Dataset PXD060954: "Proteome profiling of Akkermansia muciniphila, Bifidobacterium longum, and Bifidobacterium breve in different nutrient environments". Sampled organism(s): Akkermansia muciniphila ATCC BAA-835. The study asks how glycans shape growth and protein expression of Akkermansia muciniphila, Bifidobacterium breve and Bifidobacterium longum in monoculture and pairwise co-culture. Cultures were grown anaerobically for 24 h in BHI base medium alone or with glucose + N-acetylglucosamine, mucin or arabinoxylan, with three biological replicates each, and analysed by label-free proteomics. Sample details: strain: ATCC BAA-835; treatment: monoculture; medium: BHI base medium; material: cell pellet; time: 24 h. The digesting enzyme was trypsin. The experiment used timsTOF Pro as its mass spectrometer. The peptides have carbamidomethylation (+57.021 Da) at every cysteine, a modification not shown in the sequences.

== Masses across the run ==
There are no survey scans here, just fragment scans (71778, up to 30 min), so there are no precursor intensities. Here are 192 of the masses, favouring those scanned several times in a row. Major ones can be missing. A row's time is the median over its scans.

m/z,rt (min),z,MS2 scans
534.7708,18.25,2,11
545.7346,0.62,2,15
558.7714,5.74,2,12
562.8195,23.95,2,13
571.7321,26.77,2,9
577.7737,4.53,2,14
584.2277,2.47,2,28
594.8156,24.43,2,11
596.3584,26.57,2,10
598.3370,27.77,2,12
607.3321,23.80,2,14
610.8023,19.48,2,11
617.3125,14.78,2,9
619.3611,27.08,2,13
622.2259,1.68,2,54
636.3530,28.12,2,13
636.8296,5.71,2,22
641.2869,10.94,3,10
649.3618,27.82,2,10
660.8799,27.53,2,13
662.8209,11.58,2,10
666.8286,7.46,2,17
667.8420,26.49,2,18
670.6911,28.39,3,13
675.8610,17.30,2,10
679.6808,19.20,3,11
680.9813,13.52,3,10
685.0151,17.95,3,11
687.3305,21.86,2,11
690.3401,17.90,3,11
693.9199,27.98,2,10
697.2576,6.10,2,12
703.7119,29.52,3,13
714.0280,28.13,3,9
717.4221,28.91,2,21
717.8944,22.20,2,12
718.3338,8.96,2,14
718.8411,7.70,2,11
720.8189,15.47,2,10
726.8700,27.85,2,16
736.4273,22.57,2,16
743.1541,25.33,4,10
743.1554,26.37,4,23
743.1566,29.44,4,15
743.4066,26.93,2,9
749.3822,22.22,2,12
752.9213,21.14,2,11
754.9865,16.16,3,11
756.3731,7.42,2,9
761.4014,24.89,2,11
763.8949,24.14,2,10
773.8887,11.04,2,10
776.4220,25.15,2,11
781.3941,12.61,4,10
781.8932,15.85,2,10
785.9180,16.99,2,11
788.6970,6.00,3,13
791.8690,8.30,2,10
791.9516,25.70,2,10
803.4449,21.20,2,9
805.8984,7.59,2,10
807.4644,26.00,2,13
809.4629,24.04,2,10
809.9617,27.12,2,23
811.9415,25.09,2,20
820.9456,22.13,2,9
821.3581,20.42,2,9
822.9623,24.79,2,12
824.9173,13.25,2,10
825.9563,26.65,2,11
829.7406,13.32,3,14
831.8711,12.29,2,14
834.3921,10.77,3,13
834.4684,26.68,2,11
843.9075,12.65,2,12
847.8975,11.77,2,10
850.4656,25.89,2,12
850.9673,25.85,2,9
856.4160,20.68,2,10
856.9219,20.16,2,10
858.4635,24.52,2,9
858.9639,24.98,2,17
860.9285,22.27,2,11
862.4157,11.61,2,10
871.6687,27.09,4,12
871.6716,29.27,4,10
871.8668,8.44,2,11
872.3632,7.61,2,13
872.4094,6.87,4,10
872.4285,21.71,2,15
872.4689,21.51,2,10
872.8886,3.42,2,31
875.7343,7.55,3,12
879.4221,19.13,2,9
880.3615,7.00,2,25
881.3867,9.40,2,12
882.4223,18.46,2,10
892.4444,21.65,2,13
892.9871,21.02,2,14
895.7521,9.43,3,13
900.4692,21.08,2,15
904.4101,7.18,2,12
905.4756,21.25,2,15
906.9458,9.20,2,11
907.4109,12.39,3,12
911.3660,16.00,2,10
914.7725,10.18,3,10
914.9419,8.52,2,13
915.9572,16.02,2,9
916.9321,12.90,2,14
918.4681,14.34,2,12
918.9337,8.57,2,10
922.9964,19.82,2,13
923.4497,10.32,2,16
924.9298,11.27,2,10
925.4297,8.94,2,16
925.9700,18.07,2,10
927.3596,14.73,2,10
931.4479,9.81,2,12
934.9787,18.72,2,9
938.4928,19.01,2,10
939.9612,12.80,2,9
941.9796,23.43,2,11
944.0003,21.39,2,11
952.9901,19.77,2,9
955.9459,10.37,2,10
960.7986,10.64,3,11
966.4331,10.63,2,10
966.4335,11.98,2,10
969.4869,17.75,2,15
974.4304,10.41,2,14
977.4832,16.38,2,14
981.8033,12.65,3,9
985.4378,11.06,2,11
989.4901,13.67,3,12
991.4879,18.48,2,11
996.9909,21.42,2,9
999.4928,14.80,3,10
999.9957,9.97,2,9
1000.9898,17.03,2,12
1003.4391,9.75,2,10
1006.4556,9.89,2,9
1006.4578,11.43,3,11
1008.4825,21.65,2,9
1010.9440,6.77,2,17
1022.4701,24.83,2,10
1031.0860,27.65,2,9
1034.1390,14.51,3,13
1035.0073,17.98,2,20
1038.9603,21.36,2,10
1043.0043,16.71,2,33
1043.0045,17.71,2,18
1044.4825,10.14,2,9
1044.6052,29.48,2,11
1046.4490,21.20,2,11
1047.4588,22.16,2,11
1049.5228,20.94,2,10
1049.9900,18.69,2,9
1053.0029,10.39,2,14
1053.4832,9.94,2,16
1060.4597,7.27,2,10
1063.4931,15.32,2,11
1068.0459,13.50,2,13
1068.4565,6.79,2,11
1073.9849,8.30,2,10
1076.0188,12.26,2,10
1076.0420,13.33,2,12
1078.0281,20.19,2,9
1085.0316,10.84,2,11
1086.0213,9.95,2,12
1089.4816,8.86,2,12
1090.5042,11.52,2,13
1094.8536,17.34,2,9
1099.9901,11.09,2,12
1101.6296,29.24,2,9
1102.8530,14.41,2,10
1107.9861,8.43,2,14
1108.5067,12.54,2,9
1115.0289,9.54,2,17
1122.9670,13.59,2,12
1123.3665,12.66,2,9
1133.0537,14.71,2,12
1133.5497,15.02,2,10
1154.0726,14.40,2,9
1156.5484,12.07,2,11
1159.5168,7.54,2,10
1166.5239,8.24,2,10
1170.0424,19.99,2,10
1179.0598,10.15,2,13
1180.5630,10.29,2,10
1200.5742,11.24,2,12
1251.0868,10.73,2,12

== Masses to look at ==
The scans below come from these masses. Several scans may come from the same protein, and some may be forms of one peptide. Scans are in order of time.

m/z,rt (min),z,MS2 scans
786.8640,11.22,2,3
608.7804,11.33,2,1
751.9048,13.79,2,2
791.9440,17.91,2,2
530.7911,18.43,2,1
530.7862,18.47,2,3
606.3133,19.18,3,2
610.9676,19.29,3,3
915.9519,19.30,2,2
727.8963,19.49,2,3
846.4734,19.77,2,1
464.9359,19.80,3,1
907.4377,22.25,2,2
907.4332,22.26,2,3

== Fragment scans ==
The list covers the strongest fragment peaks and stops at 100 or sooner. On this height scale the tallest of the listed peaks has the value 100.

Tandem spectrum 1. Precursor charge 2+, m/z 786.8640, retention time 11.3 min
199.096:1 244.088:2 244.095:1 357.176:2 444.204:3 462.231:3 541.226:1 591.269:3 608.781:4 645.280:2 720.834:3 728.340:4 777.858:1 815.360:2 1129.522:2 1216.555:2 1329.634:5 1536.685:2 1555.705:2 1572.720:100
Labelled peaks: [(462.231, "y4+"), (591.269, "y5+"), (728.340, "y6+"), (815.360, "y7+"), (1129.522, "y11+"), (1216.555, "y12+"), (608.781, "y12++"), (1329.634, "y13+"), (244.095, "b2+"), (357.176, "b3+"), (444.204, "b4+"), (645.280, "b7+"), (720.834, "y14-NH3++"), (541.226, "b6-NH3+"), (777.858, "p-H2O++"), (1572.720, "p+")]
Proposed peptide: DQISGGSISHEEGTR
Certainty: almost certain
From: Phenylalanine--tRNA ligase beta subunit (pheT, B2UP38)

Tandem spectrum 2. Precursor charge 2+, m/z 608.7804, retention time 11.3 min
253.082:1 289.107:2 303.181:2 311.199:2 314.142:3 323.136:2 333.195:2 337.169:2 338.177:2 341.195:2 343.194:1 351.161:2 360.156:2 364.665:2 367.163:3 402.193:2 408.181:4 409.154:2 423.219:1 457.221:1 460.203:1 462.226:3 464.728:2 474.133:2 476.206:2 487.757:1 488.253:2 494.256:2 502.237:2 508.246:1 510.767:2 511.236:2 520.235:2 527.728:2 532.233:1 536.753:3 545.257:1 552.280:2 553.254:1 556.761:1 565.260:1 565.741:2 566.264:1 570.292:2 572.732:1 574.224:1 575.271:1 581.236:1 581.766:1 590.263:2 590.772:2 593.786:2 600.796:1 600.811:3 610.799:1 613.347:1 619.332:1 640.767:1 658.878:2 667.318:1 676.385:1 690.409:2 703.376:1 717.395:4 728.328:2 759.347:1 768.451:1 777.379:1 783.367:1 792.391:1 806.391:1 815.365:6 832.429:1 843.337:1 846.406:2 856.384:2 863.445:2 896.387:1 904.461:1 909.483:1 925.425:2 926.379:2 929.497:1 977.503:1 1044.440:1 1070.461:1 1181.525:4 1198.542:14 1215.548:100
Against scan 1, this peptide measures about 356.17 Da lighter. The peaks in common include that scan's y4+, y6+ and y7+. Shifted by that mass: scan 1's b7+ to 289.107 (b4+ here).
Labelled peaks: [(462.226, "y4+"), (728.328, "y6+"), (364.665, "y6++"), (815.365, "y7+"), (408.181, "y7++"), (464.728, "y8++"), (508.246, "y9++"), (536.753, "y10++"), (565.260, "y11++"), (289.107, "b4+"), (402.193, "b5+"), (556.761, "y11-NH3++")]
Proposed peptide: SGGSISHEEGTR
Certainty: highly likely
From: Phenylalanine--tRNA ligase beta subunit (pheT, B2UP38)

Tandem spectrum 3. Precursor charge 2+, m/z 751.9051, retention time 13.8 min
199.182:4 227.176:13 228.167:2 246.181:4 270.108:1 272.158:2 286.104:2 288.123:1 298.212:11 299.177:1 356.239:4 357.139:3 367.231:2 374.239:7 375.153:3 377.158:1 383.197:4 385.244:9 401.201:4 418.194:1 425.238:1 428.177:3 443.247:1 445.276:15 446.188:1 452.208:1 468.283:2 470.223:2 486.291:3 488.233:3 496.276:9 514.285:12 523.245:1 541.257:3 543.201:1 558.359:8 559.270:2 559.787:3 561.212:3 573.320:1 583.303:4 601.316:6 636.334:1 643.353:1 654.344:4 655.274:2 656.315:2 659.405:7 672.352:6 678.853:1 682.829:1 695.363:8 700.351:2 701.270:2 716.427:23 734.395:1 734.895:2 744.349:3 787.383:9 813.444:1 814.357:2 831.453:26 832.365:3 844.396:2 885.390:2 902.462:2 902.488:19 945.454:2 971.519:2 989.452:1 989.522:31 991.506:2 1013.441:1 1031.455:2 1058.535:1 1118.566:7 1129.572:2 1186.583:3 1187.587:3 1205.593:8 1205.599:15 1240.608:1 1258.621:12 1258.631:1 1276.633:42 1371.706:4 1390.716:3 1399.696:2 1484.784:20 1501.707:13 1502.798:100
Labelled peaks: [(246.181, "y2+"), (374.239, "y3+"), (445.276, "y4+"), (558.359, "y5+"), (659.405, "y6+"), (716.427, "y7+"), (831.453, "y8+"), (902.488, "y9+"), (989.522, "y10+"), (1118.566, "y11+"), (559.787, "y11++"), (1205.599, "y12+"), (1276.633, "y13+"), (695.363, "y14++"), (227.176, "b2+"), (298.212, "b3+"), (385.244, "b4+"), (514.285, "b5+"), (601.316, "b6+"), (672.352, "b7+"), (787.383, "b8+"), (844.396, "b9+"), (945.454, "b10+"), (1058.535, "b11+"), (1129.572, "b12+"), (813.444, "y8-H2O+"), (971.519, "y10-H2O+"), (1187.587, "y12-H2O+"), (1258.631, "y13-H2O+"), (1371.706, "y14-H2O+"), (367.231, "b4-H2O+"), (496.276, "b5-H2O+"), (583.303, "b6-H2O+"), (654.344, "b7-H2O+"), (1240.608, "b13-NH3+"), (199.182, "a2+"), (486.291, "a5+"), (573.320, "a6+"), (1502.798, "p+"), (272.158, "int. IAS"), (375.153, "int. ASES"), (401.201, "int. IASE")]
Proposed peptide: LIASESADGTIAQVK
Certainty: almost certain
From: Phenylalanine--tRNA ligase beta subunit (pheT, B2UP38)

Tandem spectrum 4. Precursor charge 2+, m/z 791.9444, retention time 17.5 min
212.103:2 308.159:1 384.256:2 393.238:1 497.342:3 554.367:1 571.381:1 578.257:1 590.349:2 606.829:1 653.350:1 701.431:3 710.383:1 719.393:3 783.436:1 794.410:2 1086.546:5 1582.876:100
Labelled peaks: [(590.349, "y5+"), (719.393, "y6+"), (1086.546, "y9+"), (384.256, "b4+"), (497.342, "b5+"), (554.367, "b6+"), (701.431, "b7+"), (653.350, "b12-H2O++"), (710.383, "b13-NH3++"), (783.436, "p-NH3++"), (1582.876, "p+")]
Proposed peptide: KLAALGFYETQTIK
Certainty: highly likely
From: Phenylalanine--tRNA ligase beta subunit (pheT, B2UP38)

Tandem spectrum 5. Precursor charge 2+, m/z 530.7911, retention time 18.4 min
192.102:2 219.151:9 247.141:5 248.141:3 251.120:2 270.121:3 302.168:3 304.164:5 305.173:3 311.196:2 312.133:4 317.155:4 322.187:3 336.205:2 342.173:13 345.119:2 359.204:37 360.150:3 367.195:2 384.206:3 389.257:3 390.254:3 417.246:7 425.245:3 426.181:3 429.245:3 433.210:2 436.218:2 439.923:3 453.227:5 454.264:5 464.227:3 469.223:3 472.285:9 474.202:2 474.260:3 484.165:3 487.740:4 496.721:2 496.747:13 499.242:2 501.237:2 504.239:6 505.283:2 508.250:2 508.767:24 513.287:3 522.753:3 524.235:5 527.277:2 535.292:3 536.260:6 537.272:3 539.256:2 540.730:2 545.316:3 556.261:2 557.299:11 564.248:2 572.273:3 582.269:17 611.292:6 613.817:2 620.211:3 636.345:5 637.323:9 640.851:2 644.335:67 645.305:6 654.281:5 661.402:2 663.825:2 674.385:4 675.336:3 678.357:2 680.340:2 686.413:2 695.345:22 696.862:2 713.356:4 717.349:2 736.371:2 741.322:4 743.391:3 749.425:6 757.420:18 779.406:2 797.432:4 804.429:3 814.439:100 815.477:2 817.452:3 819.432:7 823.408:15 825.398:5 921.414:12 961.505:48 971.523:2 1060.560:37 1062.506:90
Labelled peaks: [(359.204, "y3+"), (472.285, "y4+"), (644.335, "y6+"), (757.420, "y7+"), (814.439, "y8+"), (961.505, "y9+"), (247.141, "b2+"), (304.164, "b3+"), (417.246, "b4+"), (342.173, "y3-NH3+"), (219.151, "a2+")]
Proposed peptide: VFGLDGIPSR
Certainty: almost certain
From: Phenylalanine--tRNA ligase beta subunit (pheT, B2UP38)

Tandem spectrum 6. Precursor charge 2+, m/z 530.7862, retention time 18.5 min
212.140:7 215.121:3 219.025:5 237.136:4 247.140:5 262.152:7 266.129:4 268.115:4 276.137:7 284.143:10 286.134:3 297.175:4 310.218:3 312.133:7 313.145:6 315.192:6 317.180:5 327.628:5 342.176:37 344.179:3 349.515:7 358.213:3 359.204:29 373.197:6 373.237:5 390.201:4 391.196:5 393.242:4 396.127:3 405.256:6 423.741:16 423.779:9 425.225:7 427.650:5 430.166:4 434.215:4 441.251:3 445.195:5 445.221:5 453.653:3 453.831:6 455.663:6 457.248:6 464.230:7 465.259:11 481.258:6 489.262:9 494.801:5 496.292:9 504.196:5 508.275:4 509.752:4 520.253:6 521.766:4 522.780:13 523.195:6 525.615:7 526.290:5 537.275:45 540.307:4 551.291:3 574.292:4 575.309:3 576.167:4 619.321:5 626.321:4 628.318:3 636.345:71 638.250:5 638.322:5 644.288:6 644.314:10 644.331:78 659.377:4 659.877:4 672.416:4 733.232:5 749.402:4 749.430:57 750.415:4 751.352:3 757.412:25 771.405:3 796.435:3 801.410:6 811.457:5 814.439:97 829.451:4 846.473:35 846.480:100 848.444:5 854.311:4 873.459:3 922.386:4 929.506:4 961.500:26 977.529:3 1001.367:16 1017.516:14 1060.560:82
Same precursor as scan 5 and at about the same time. Shared peaks include that scan's b2+, y3+, y6+, y7+, y8+ and y9+.
Labelled peaks: [(262.152, "y2+"), (359.204, "y3+"), (644.331, "y6+"), (757.412, "y7+"), (814.439, "y8+"), (961.500, "y9+"), (481.258, "y9++"), (247.140, "b2+"), (342.176, "y3-NH3+"), (626.321, "y6-H2O+"), (796.435, "y8-H2O+")]
Proposed peptide: VFGLDGIPSR
Certainty: highly likely
From: Phenylalanine--tRNA ligase beta subunit (pheT, B2UP38)

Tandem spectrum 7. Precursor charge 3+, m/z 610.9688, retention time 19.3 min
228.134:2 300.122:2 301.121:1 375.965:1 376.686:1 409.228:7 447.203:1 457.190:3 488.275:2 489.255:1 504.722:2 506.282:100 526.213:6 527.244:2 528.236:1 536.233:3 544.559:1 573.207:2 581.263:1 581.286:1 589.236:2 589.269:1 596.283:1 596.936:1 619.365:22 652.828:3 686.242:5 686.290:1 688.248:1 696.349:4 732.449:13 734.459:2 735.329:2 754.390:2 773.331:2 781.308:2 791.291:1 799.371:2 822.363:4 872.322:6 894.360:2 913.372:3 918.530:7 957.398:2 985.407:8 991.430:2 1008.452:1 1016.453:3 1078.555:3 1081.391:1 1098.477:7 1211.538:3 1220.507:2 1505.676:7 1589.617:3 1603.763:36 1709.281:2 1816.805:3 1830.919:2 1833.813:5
Labelled peaks: [(409.228, "y3+"), (506.282, "y4+"), (619.365, "y5+"), (732.449, "y6+"), (918.530, "y7+"), (1078.555, "y8+"), (652.828, "y10++"), (696.349, "y11++"), (1603.763, "y13+"), (228.134, "b2+"), (527.244, "b5+"), (913.372, "b8+"), (489.255, "y4-NH3+"), (735.329, "b7-H2O+"), (526.213, "int. PDSPE"), (573.207, "int. PECW"), (686.242, "int. PDSPEC"), (686.290, "int. PECWL")]
Proposed peptide: QVPDSPECWLIPPHR
Certainty: almost certain
From: Phenylalanine--tRNA ligase beta subunit (pheT, B2UP38)

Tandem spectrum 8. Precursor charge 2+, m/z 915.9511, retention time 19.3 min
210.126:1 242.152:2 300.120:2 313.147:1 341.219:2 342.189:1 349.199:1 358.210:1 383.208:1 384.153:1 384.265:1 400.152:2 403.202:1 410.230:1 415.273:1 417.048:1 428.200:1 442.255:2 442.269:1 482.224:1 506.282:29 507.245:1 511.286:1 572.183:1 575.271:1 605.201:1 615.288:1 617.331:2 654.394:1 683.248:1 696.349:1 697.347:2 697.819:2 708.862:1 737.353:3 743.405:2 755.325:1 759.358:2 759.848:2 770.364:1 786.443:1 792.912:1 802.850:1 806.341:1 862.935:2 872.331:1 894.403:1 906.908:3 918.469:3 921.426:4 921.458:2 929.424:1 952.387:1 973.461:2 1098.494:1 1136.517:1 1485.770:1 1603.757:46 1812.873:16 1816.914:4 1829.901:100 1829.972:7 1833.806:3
The same neutral mass as scan 7, in a different charge state and at about the same time. Shared peaks include that scan's y4+, y11++ and y13+.
Labelled peaks: [(506.282, "y4+"), (696.349, "y11++"), (1603.757, "y13+"), (210.126, "b2-H2O+"), (300.120, "int. PDS")]
Proposed peptide: QVPDSPECWLIPPHR
Certainty: about even
From: Phenylalanine--tRNA ligase beta subunit (pheT, B2UP38), if the peptide is right

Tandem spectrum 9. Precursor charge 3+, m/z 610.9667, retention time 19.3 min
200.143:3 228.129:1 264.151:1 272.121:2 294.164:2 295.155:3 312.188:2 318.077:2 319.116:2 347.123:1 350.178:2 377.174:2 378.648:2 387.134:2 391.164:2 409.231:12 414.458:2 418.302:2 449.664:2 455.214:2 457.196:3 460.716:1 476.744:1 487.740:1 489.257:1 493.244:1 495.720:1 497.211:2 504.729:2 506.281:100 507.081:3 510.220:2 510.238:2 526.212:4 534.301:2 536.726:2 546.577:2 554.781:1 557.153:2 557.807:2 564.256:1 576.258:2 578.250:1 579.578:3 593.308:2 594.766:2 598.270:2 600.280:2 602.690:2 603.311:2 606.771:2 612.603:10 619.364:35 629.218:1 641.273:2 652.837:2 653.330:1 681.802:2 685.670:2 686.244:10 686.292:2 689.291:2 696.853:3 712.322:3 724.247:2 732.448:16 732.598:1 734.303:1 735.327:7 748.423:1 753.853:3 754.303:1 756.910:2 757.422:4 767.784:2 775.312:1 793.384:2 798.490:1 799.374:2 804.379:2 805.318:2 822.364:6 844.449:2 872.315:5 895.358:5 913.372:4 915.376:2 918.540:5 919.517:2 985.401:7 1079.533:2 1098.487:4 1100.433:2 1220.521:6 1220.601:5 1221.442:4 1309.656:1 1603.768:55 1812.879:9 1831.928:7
Same precursor as scan 7 and at about the same time. Shared peaks include that scan's b8+, y3+, y4+, y5+, y6+, y7+, y10++ and y13+.
Labelled peaks: [(409.231, "y3+"), (506.281, "y4+"), (619.364, "y5+"), (732.448, "y6+"), (918.540, "y7+"), (652.837, "y10++"), (753.853, "y12++"), (1603.768, "y13+"), (913.372, "b8+"), (295.155, "y2-NH3+"), (489.257, "y4-NH3+"), (793.384, "y13-H2O++"), (510.220, "b5-NH3+"), (735.327, "b7-H2O+"), (895.358, "b8-H2O+"), (200.143, "a2+"), (387.134, "int. PEC"), (526.212, "int. PDSPE"), (686.244, "int. PDSPEC"), (686.292, "int. PECWL")]
Proposed peptide: QVPDSPECWLIPPHR
Certainty: almost certain
From: Phenylalanine--tRNA ligase beta subunit (pheT, B2UP38)

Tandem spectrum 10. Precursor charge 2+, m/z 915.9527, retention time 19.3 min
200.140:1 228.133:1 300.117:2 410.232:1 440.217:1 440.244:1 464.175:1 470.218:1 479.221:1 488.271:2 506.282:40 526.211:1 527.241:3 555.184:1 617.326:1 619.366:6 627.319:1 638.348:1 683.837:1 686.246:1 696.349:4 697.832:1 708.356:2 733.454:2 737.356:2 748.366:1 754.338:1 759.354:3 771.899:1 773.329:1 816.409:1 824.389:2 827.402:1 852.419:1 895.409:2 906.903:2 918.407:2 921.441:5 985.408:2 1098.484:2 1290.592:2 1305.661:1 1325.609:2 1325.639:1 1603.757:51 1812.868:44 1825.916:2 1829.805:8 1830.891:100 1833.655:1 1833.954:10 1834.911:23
Same neutral mass as scan 7, at another charge and at about the same time. The peaks in common include that scan's b2+, b5+, y4+, y5+, y11++ and y13+.
Labelled peaks: [(506.282, "y4+"), (619.366, "y5+"), (696.349, "y11++"), (1603.757, "y13+"), (228.133, "b2+"), (440.217, "b4+"), (527.241, "b5+"), (1325.609, "b11+"), (488.271, "y4-H2O+"), (200.140, "a2+"), (1830.891, "p+"), (300.117, "int. PDS"), (526.211, "int. PDSPE"), (686.246, "int. PDSPEC")]
Proposed peptide: QVPDSPECWLIPPHR
Certainty: highly likely
From: Phenylalanine--tRNA ligase beta subunit (pheT, B2UP38)

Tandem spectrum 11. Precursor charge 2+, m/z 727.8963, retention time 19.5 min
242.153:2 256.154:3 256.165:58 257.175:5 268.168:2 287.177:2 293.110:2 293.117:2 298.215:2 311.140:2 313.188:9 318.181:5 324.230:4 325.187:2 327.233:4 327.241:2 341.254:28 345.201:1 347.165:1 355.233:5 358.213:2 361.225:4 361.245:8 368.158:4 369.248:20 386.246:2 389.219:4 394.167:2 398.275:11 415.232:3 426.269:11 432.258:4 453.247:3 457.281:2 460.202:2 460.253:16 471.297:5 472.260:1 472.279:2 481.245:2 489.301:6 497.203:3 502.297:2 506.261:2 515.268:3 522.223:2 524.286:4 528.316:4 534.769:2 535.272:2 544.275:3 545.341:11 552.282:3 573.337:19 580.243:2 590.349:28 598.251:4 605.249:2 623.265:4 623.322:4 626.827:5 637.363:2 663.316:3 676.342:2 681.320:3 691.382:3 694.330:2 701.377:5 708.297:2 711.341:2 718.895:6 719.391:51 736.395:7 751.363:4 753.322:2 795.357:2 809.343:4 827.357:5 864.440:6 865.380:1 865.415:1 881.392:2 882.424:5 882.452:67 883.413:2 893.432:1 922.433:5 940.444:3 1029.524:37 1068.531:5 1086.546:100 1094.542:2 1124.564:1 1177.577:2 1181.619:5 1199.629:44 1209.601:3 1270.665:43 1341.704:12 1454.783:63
Compared with scan 4, the neutral mass is about 128.10 Da lighter. Recurring here: that scan's y5+, y6+ and y9+. Shifted by that mass: scan 4's b4+ to 256.165 (b3+ here), b5+ to 369.248 (b4+ here), b6+ to 426.269 (b5+ here), b7+ to 573.337 (b6+ here).
Labelled peaks: [(361.245, "y3+"), (489.301, "y4+"), (590.349, "y5+"), (719.391, "y6+"), (882.452, "y7+"), (1029.524, "y8+"), (515.268, "y8++"), (1086.546, "y9+"), (1199.629, "y10+"), (1270.665, "y11+"), (1341.704, "y12+"), (256.165, "b3+"), (369.248, "b4+"), (426.269, "b5+"), (573.337, "b6+"), (736.395, "b7+"), (1094.542, "b10+"), (471.297, "y4-H2O+"), (472.279, "y4-NH3+"), (701.377, "y6-H2O+"), (864.440, "y7-H2O+"), (506.261, "y8-H2O++"), (1068.531, "y9-H2O+"), (534.769, "y9-H2O++"), (1181.619, "y10-H2O+"), (626.827, "y11-H2O++"), (1177.577, "b11-H2O+"), (341.254, "a4+"), (398.275, "a5+"), (545.341, "a6+"), (718.895, "p-H2O++"), (1454.783, "p+"), (293.110, "int. YE"), (311.140, "int. FY"), (313.188, "int. AALG"), (318.181, "int. LGF"), (368.158, "int. GFY"), (389.219, "int. ALGF"), (460.202, "int. ETQT"), (481.245, "int. LGFY"), (497.203, "int. GFYE")]
Proposed peptide: LAALGFYETQTIK
Certainty: almost certain
From: Phenylalanine--tRNA ligase beta subunit (pheT, B2UP38)

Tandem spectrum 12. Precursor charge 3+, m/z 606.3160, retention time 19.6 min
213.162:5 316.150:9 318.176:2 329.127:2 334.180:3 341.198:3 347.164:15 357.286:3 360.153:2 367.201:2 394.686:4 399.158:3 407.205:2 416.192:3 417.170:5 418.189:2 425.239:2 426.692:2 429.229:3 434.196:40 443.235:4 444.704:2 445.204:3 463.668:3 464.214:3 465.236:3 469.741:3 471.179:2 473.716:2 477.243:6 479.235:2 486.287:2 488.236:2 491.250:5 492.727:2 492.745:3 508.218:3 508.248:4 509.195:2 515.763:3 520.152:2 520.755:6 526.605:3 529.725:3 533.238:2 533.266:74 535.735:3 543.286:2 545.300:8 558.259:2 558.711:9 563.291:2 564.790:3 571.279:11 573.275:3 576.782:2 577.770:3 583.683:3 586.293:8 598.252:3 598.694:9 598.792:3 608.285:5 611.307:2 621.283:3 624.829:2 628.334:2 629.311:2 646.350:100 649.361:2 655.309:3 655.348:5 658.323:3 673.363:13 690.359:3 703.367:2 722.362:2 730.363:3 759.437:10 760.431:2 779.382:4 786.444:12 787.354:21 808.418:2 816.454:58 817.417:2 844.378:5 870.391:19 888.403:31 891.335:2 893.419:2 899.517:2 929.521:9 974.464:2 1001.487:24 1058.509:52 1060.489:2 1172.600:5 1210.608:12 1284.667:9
Labelled peaks: [(347.164, "y3+"), (434.196, "y4+"), (533.266, "y5+"), (646.350, "y6+"), (759.437, "y7+"), (816.454, "y8+"), (571.279, "b5+"), (787.354, "b7+"), (888.403, "b8+"), (444.704, "b8++"), (1001.487, "b9+"), (1058.509, "b10+"), (586.293, "b11++"), (1284.667, "b12+"), (416.192, "y4-H2O+"), (417.170, "y4-NH3+"), (628.334, "y6-H2O+"), (564.790, "y11-NH3++"), (655.309, "b6-NH3+"), (870.391, "b8-H2O+"), (492.727, "b9-NH3++"), (520.755, "b10-H2O++"), (543.286, "a5+")]
Proposed peptide: GRDIETDTLGILVSGDR
Certainty: almost certain
From: Phenylalanine--tRNA ligase beta subunit (pheT, B2UP38)

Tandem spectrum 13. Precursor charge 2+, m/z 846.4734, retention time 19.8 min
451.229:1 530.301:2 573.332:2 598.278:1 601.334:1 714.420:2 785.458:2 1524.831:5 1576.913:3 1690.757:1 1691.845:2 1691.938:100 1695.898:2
Labelled peaks: [(573.332, "y5+"), (1576.913, "y14+"), (1691.938, "p+")]
Proposed peptide: DALPLRPLQDGDLIR
Certainty: about even
From: Phenylalanine--tRNA ligase beta subunit (pheT, B2UP38), if the peptide is right

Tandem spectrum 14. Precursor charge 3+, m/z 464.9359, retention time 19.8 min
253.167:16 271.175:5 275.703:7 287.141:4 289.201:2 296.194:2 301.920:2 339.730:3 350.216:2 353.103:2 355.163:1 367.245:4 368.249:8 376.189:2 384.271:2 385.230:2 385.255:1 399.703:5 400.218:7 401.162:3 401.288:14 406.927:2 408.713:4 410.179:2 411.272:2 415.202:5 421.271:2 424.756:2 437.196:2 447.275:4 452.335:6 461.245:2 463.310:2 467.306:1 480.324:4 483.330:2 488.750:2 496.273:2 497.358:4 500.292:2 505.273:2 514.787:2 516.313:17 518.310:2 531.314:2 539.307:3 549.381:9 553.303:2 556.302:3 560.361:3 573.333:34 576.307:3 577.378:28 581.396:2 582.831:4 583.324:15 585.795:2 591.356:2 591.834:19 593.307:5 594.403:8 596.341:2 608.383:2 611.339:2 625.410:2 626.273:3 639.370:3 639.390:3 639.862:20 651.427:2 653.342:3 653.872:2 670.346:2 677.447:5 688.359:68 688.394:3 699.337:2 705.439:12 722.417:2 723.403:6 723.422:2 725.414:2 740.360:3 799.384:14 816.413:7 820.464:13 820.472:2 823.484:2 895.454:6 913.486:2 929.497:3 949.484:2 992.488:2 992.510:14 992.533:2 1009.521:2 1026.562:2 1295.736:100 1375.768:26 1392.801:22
Labelled peaks: [(401.288, "y3+"), (516.313, "y4+"), (573.333, "y5+"), (688.359, "y6+"), (816.413, "y7+"), (408.713, "y7++"), (929.497, "y8+"), (1026.562, "y9+"), (591.834, "y10++"), (1295.736, "y11+"), (367.245, "b3+"), (577.378, "b5+"), (705.439, "b6+"), (820.464, "b7+"), (992.510, "b9+"), (553.303, "b10++"), (271.175, "y2-NH3+"), (556.302, "y5-NH3+"), (670.346, "y6-H2O+"), (799.384, "y7-NH3+"), (399.703, "y7-H2O++"), (1009.521, "y9-NH3+"), (505.273, "y9-NH3++"), (582.831, "y10-H2O++"), (583.324, "y10-NH3++"), (639.370, "y11-H2O++"), (639.862, "y11-NH3++"), (350.216, "b3-NH3+"), (447.275, "b4-NH3+"), (560.361, "b5-NH3+"), (677.447, "a6+"), (480.324, "int. LRPL"), (626.273, "int. PLQDGD")]
Proposed peptide: PLRPLQDGDLIR
Certainty: almost certain
From: Phenylalanine--tRNA ligase beta subunit (pheT, B2UP38)

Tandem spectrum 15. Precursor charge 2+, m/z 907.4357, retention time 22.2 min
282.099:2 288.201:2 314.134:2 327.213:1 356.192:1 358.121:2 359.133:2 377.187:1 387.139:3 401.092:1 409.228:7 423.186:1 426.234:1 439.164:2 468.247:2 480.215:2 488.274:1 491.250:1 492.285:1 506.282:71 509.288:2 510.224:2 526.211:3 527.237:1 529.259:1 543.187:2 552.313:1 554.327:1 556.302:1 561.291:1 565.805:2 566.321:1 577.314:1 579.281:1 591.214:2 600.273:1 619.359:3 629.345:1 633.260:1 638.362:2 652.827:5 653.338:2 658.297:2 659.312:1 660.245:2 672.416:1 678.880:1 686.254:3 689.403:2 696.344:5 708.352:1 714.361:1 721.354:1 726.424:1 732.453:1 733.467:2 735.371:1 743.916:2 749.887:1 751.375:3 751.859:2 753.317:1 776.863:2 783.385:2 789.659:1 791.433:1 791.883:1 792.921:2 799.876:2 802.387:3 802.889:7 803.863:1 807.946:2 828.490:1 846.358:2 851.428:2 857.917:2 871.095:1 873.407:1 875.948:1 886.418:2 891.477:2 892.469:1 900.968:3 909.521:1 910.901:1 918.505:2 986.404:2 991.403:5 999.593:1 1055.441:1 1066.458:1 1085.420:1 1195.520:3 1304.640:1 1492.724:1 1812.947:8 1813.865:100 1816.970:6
Relative to scan 9, the neutral mass is about 17.02 Da lighter. Shared peaks include scan 9's y3+, y4+, y5+, y6+ and y10++.
Labelled peaks: [(409.228, "y3+"), (506.282, "y4+"), (619.359, "y5+"), (732.453, "y6+"), (1304.640, "y10+"), (652.827, "y10++"), (696.344, "y11++"), (802.387, "y13++"), (423.186, "b4+"), (510.224, "b5+"), (1195.520, "b10+"), (488.274, "y4-H2O+"), (1813.865, "p+"), (314.134, "int. SPE"), (526.211, "int. PDSPE")]
Proposed peptide: (-17.03)-QVPDSPECWLIPPHR
Certainty: almost certain
From: Phenylalanine--tRNA ligase beta subunit (pheT, B2UP38)

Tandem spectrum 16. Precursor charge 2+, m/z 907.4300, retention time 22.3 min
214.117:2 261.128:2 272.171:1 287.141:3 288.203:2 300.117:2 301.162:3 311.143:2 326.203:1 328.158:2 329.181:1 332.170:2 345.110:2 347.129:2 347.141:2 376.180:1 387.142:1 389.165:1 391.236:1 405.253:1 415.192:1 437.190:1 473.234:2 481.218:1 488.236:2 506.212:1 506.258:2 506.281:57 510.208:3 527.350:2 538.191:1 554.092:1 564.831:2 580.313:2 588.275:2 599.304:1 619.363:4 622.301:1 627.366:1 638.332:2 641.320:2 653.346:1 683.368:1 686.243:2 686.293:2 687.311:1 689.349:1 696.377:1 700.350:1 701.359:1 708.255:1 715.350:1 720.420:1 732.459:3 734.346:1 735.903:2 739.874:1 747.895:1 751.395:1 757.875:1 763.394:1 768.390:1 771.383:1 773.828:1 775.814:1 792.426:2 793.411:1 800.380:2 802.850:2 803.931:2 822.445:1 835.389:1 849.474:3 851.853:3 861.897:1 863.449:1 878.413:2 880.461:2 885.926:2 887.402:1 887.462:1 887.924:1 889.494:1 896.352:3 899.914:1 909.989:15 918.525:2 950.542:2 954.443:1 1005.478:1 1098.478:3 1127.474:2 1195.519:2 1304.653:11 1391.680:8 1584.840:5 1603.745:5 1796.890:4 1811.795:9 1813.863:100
The same precursor as scan 15 and at about the same time. Recurring here: scan 15's b10+, y4+, y5+, y6+ and y10+.
Labelled peaks: [(506.281, "y4+"), (619.363, "y5+"), (732.459, "y6+"), (918.525, "y7+"), (1304.653, "y10+"), (1391.680, "y11+"), (1603.745, "y13+"), (896.352, "b8+"), (1195.519, "b10+"), (1813.863, "p+"), (300.117, "int. PDS"), (332.170, "int. PPH"), (686.243, "int. PDSPEC"), (686.293, "int. PECWL")]
Proposed peptide: (-17.03)-QVPDSPECWLIPPHR
Certainty: highly likely
From: Phenylalanine--tRNA ligase beta subunit (pheT, B2UP38)

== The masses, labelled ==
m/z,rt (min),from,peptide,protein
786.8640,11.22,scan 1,DQISGGSISHEEGTR,pheT
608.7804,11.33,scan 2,SGGSISHEEGTR,pheT
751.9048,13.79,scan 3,LIASESADGTIAQVK,pheT
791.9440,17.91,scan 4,KLAALGFYETQTIK,pheT
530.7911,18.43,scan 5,VFGLDGIPSR,pheT
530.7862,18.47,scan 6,VFGLDGIPSR,pheT
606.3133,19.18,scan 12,GRDIETDTLGILVSGDR,pheT
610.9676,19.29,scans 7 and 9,QVPDSPECWLIPPHR,pheT
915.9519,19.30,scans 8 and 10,QVPDSPECWLIPPHR,pheT
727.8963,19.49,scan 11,LAALGFYETQTIK,pheT
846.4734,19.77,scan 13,DALPLRPLQDGDLIR (uncertain),"pheT, if the peptide is right"
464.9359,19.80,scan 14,PLRPLQDGDLIR,pheT
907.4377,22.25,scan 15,(-17.03)-QVPDSPECWLIPPHR,pheT
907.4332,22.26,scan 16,(-17.03)-QVPDSPECWLIPPHR,pheT

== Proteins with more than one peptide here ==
- Scans 1, 2, 3, 4, 5, 6, 7, 9, 10, 11, 12, 14, 15 and 16: 9 peptides of Phenylalanine--tRNA ligase beta subunit (pheT, B2UP38). These scans cover residues 446-460, 469-483, 499-508, 532-560, 564-575 and 627-643 of its 839 residues. Scans 8 and 13 may belong here too.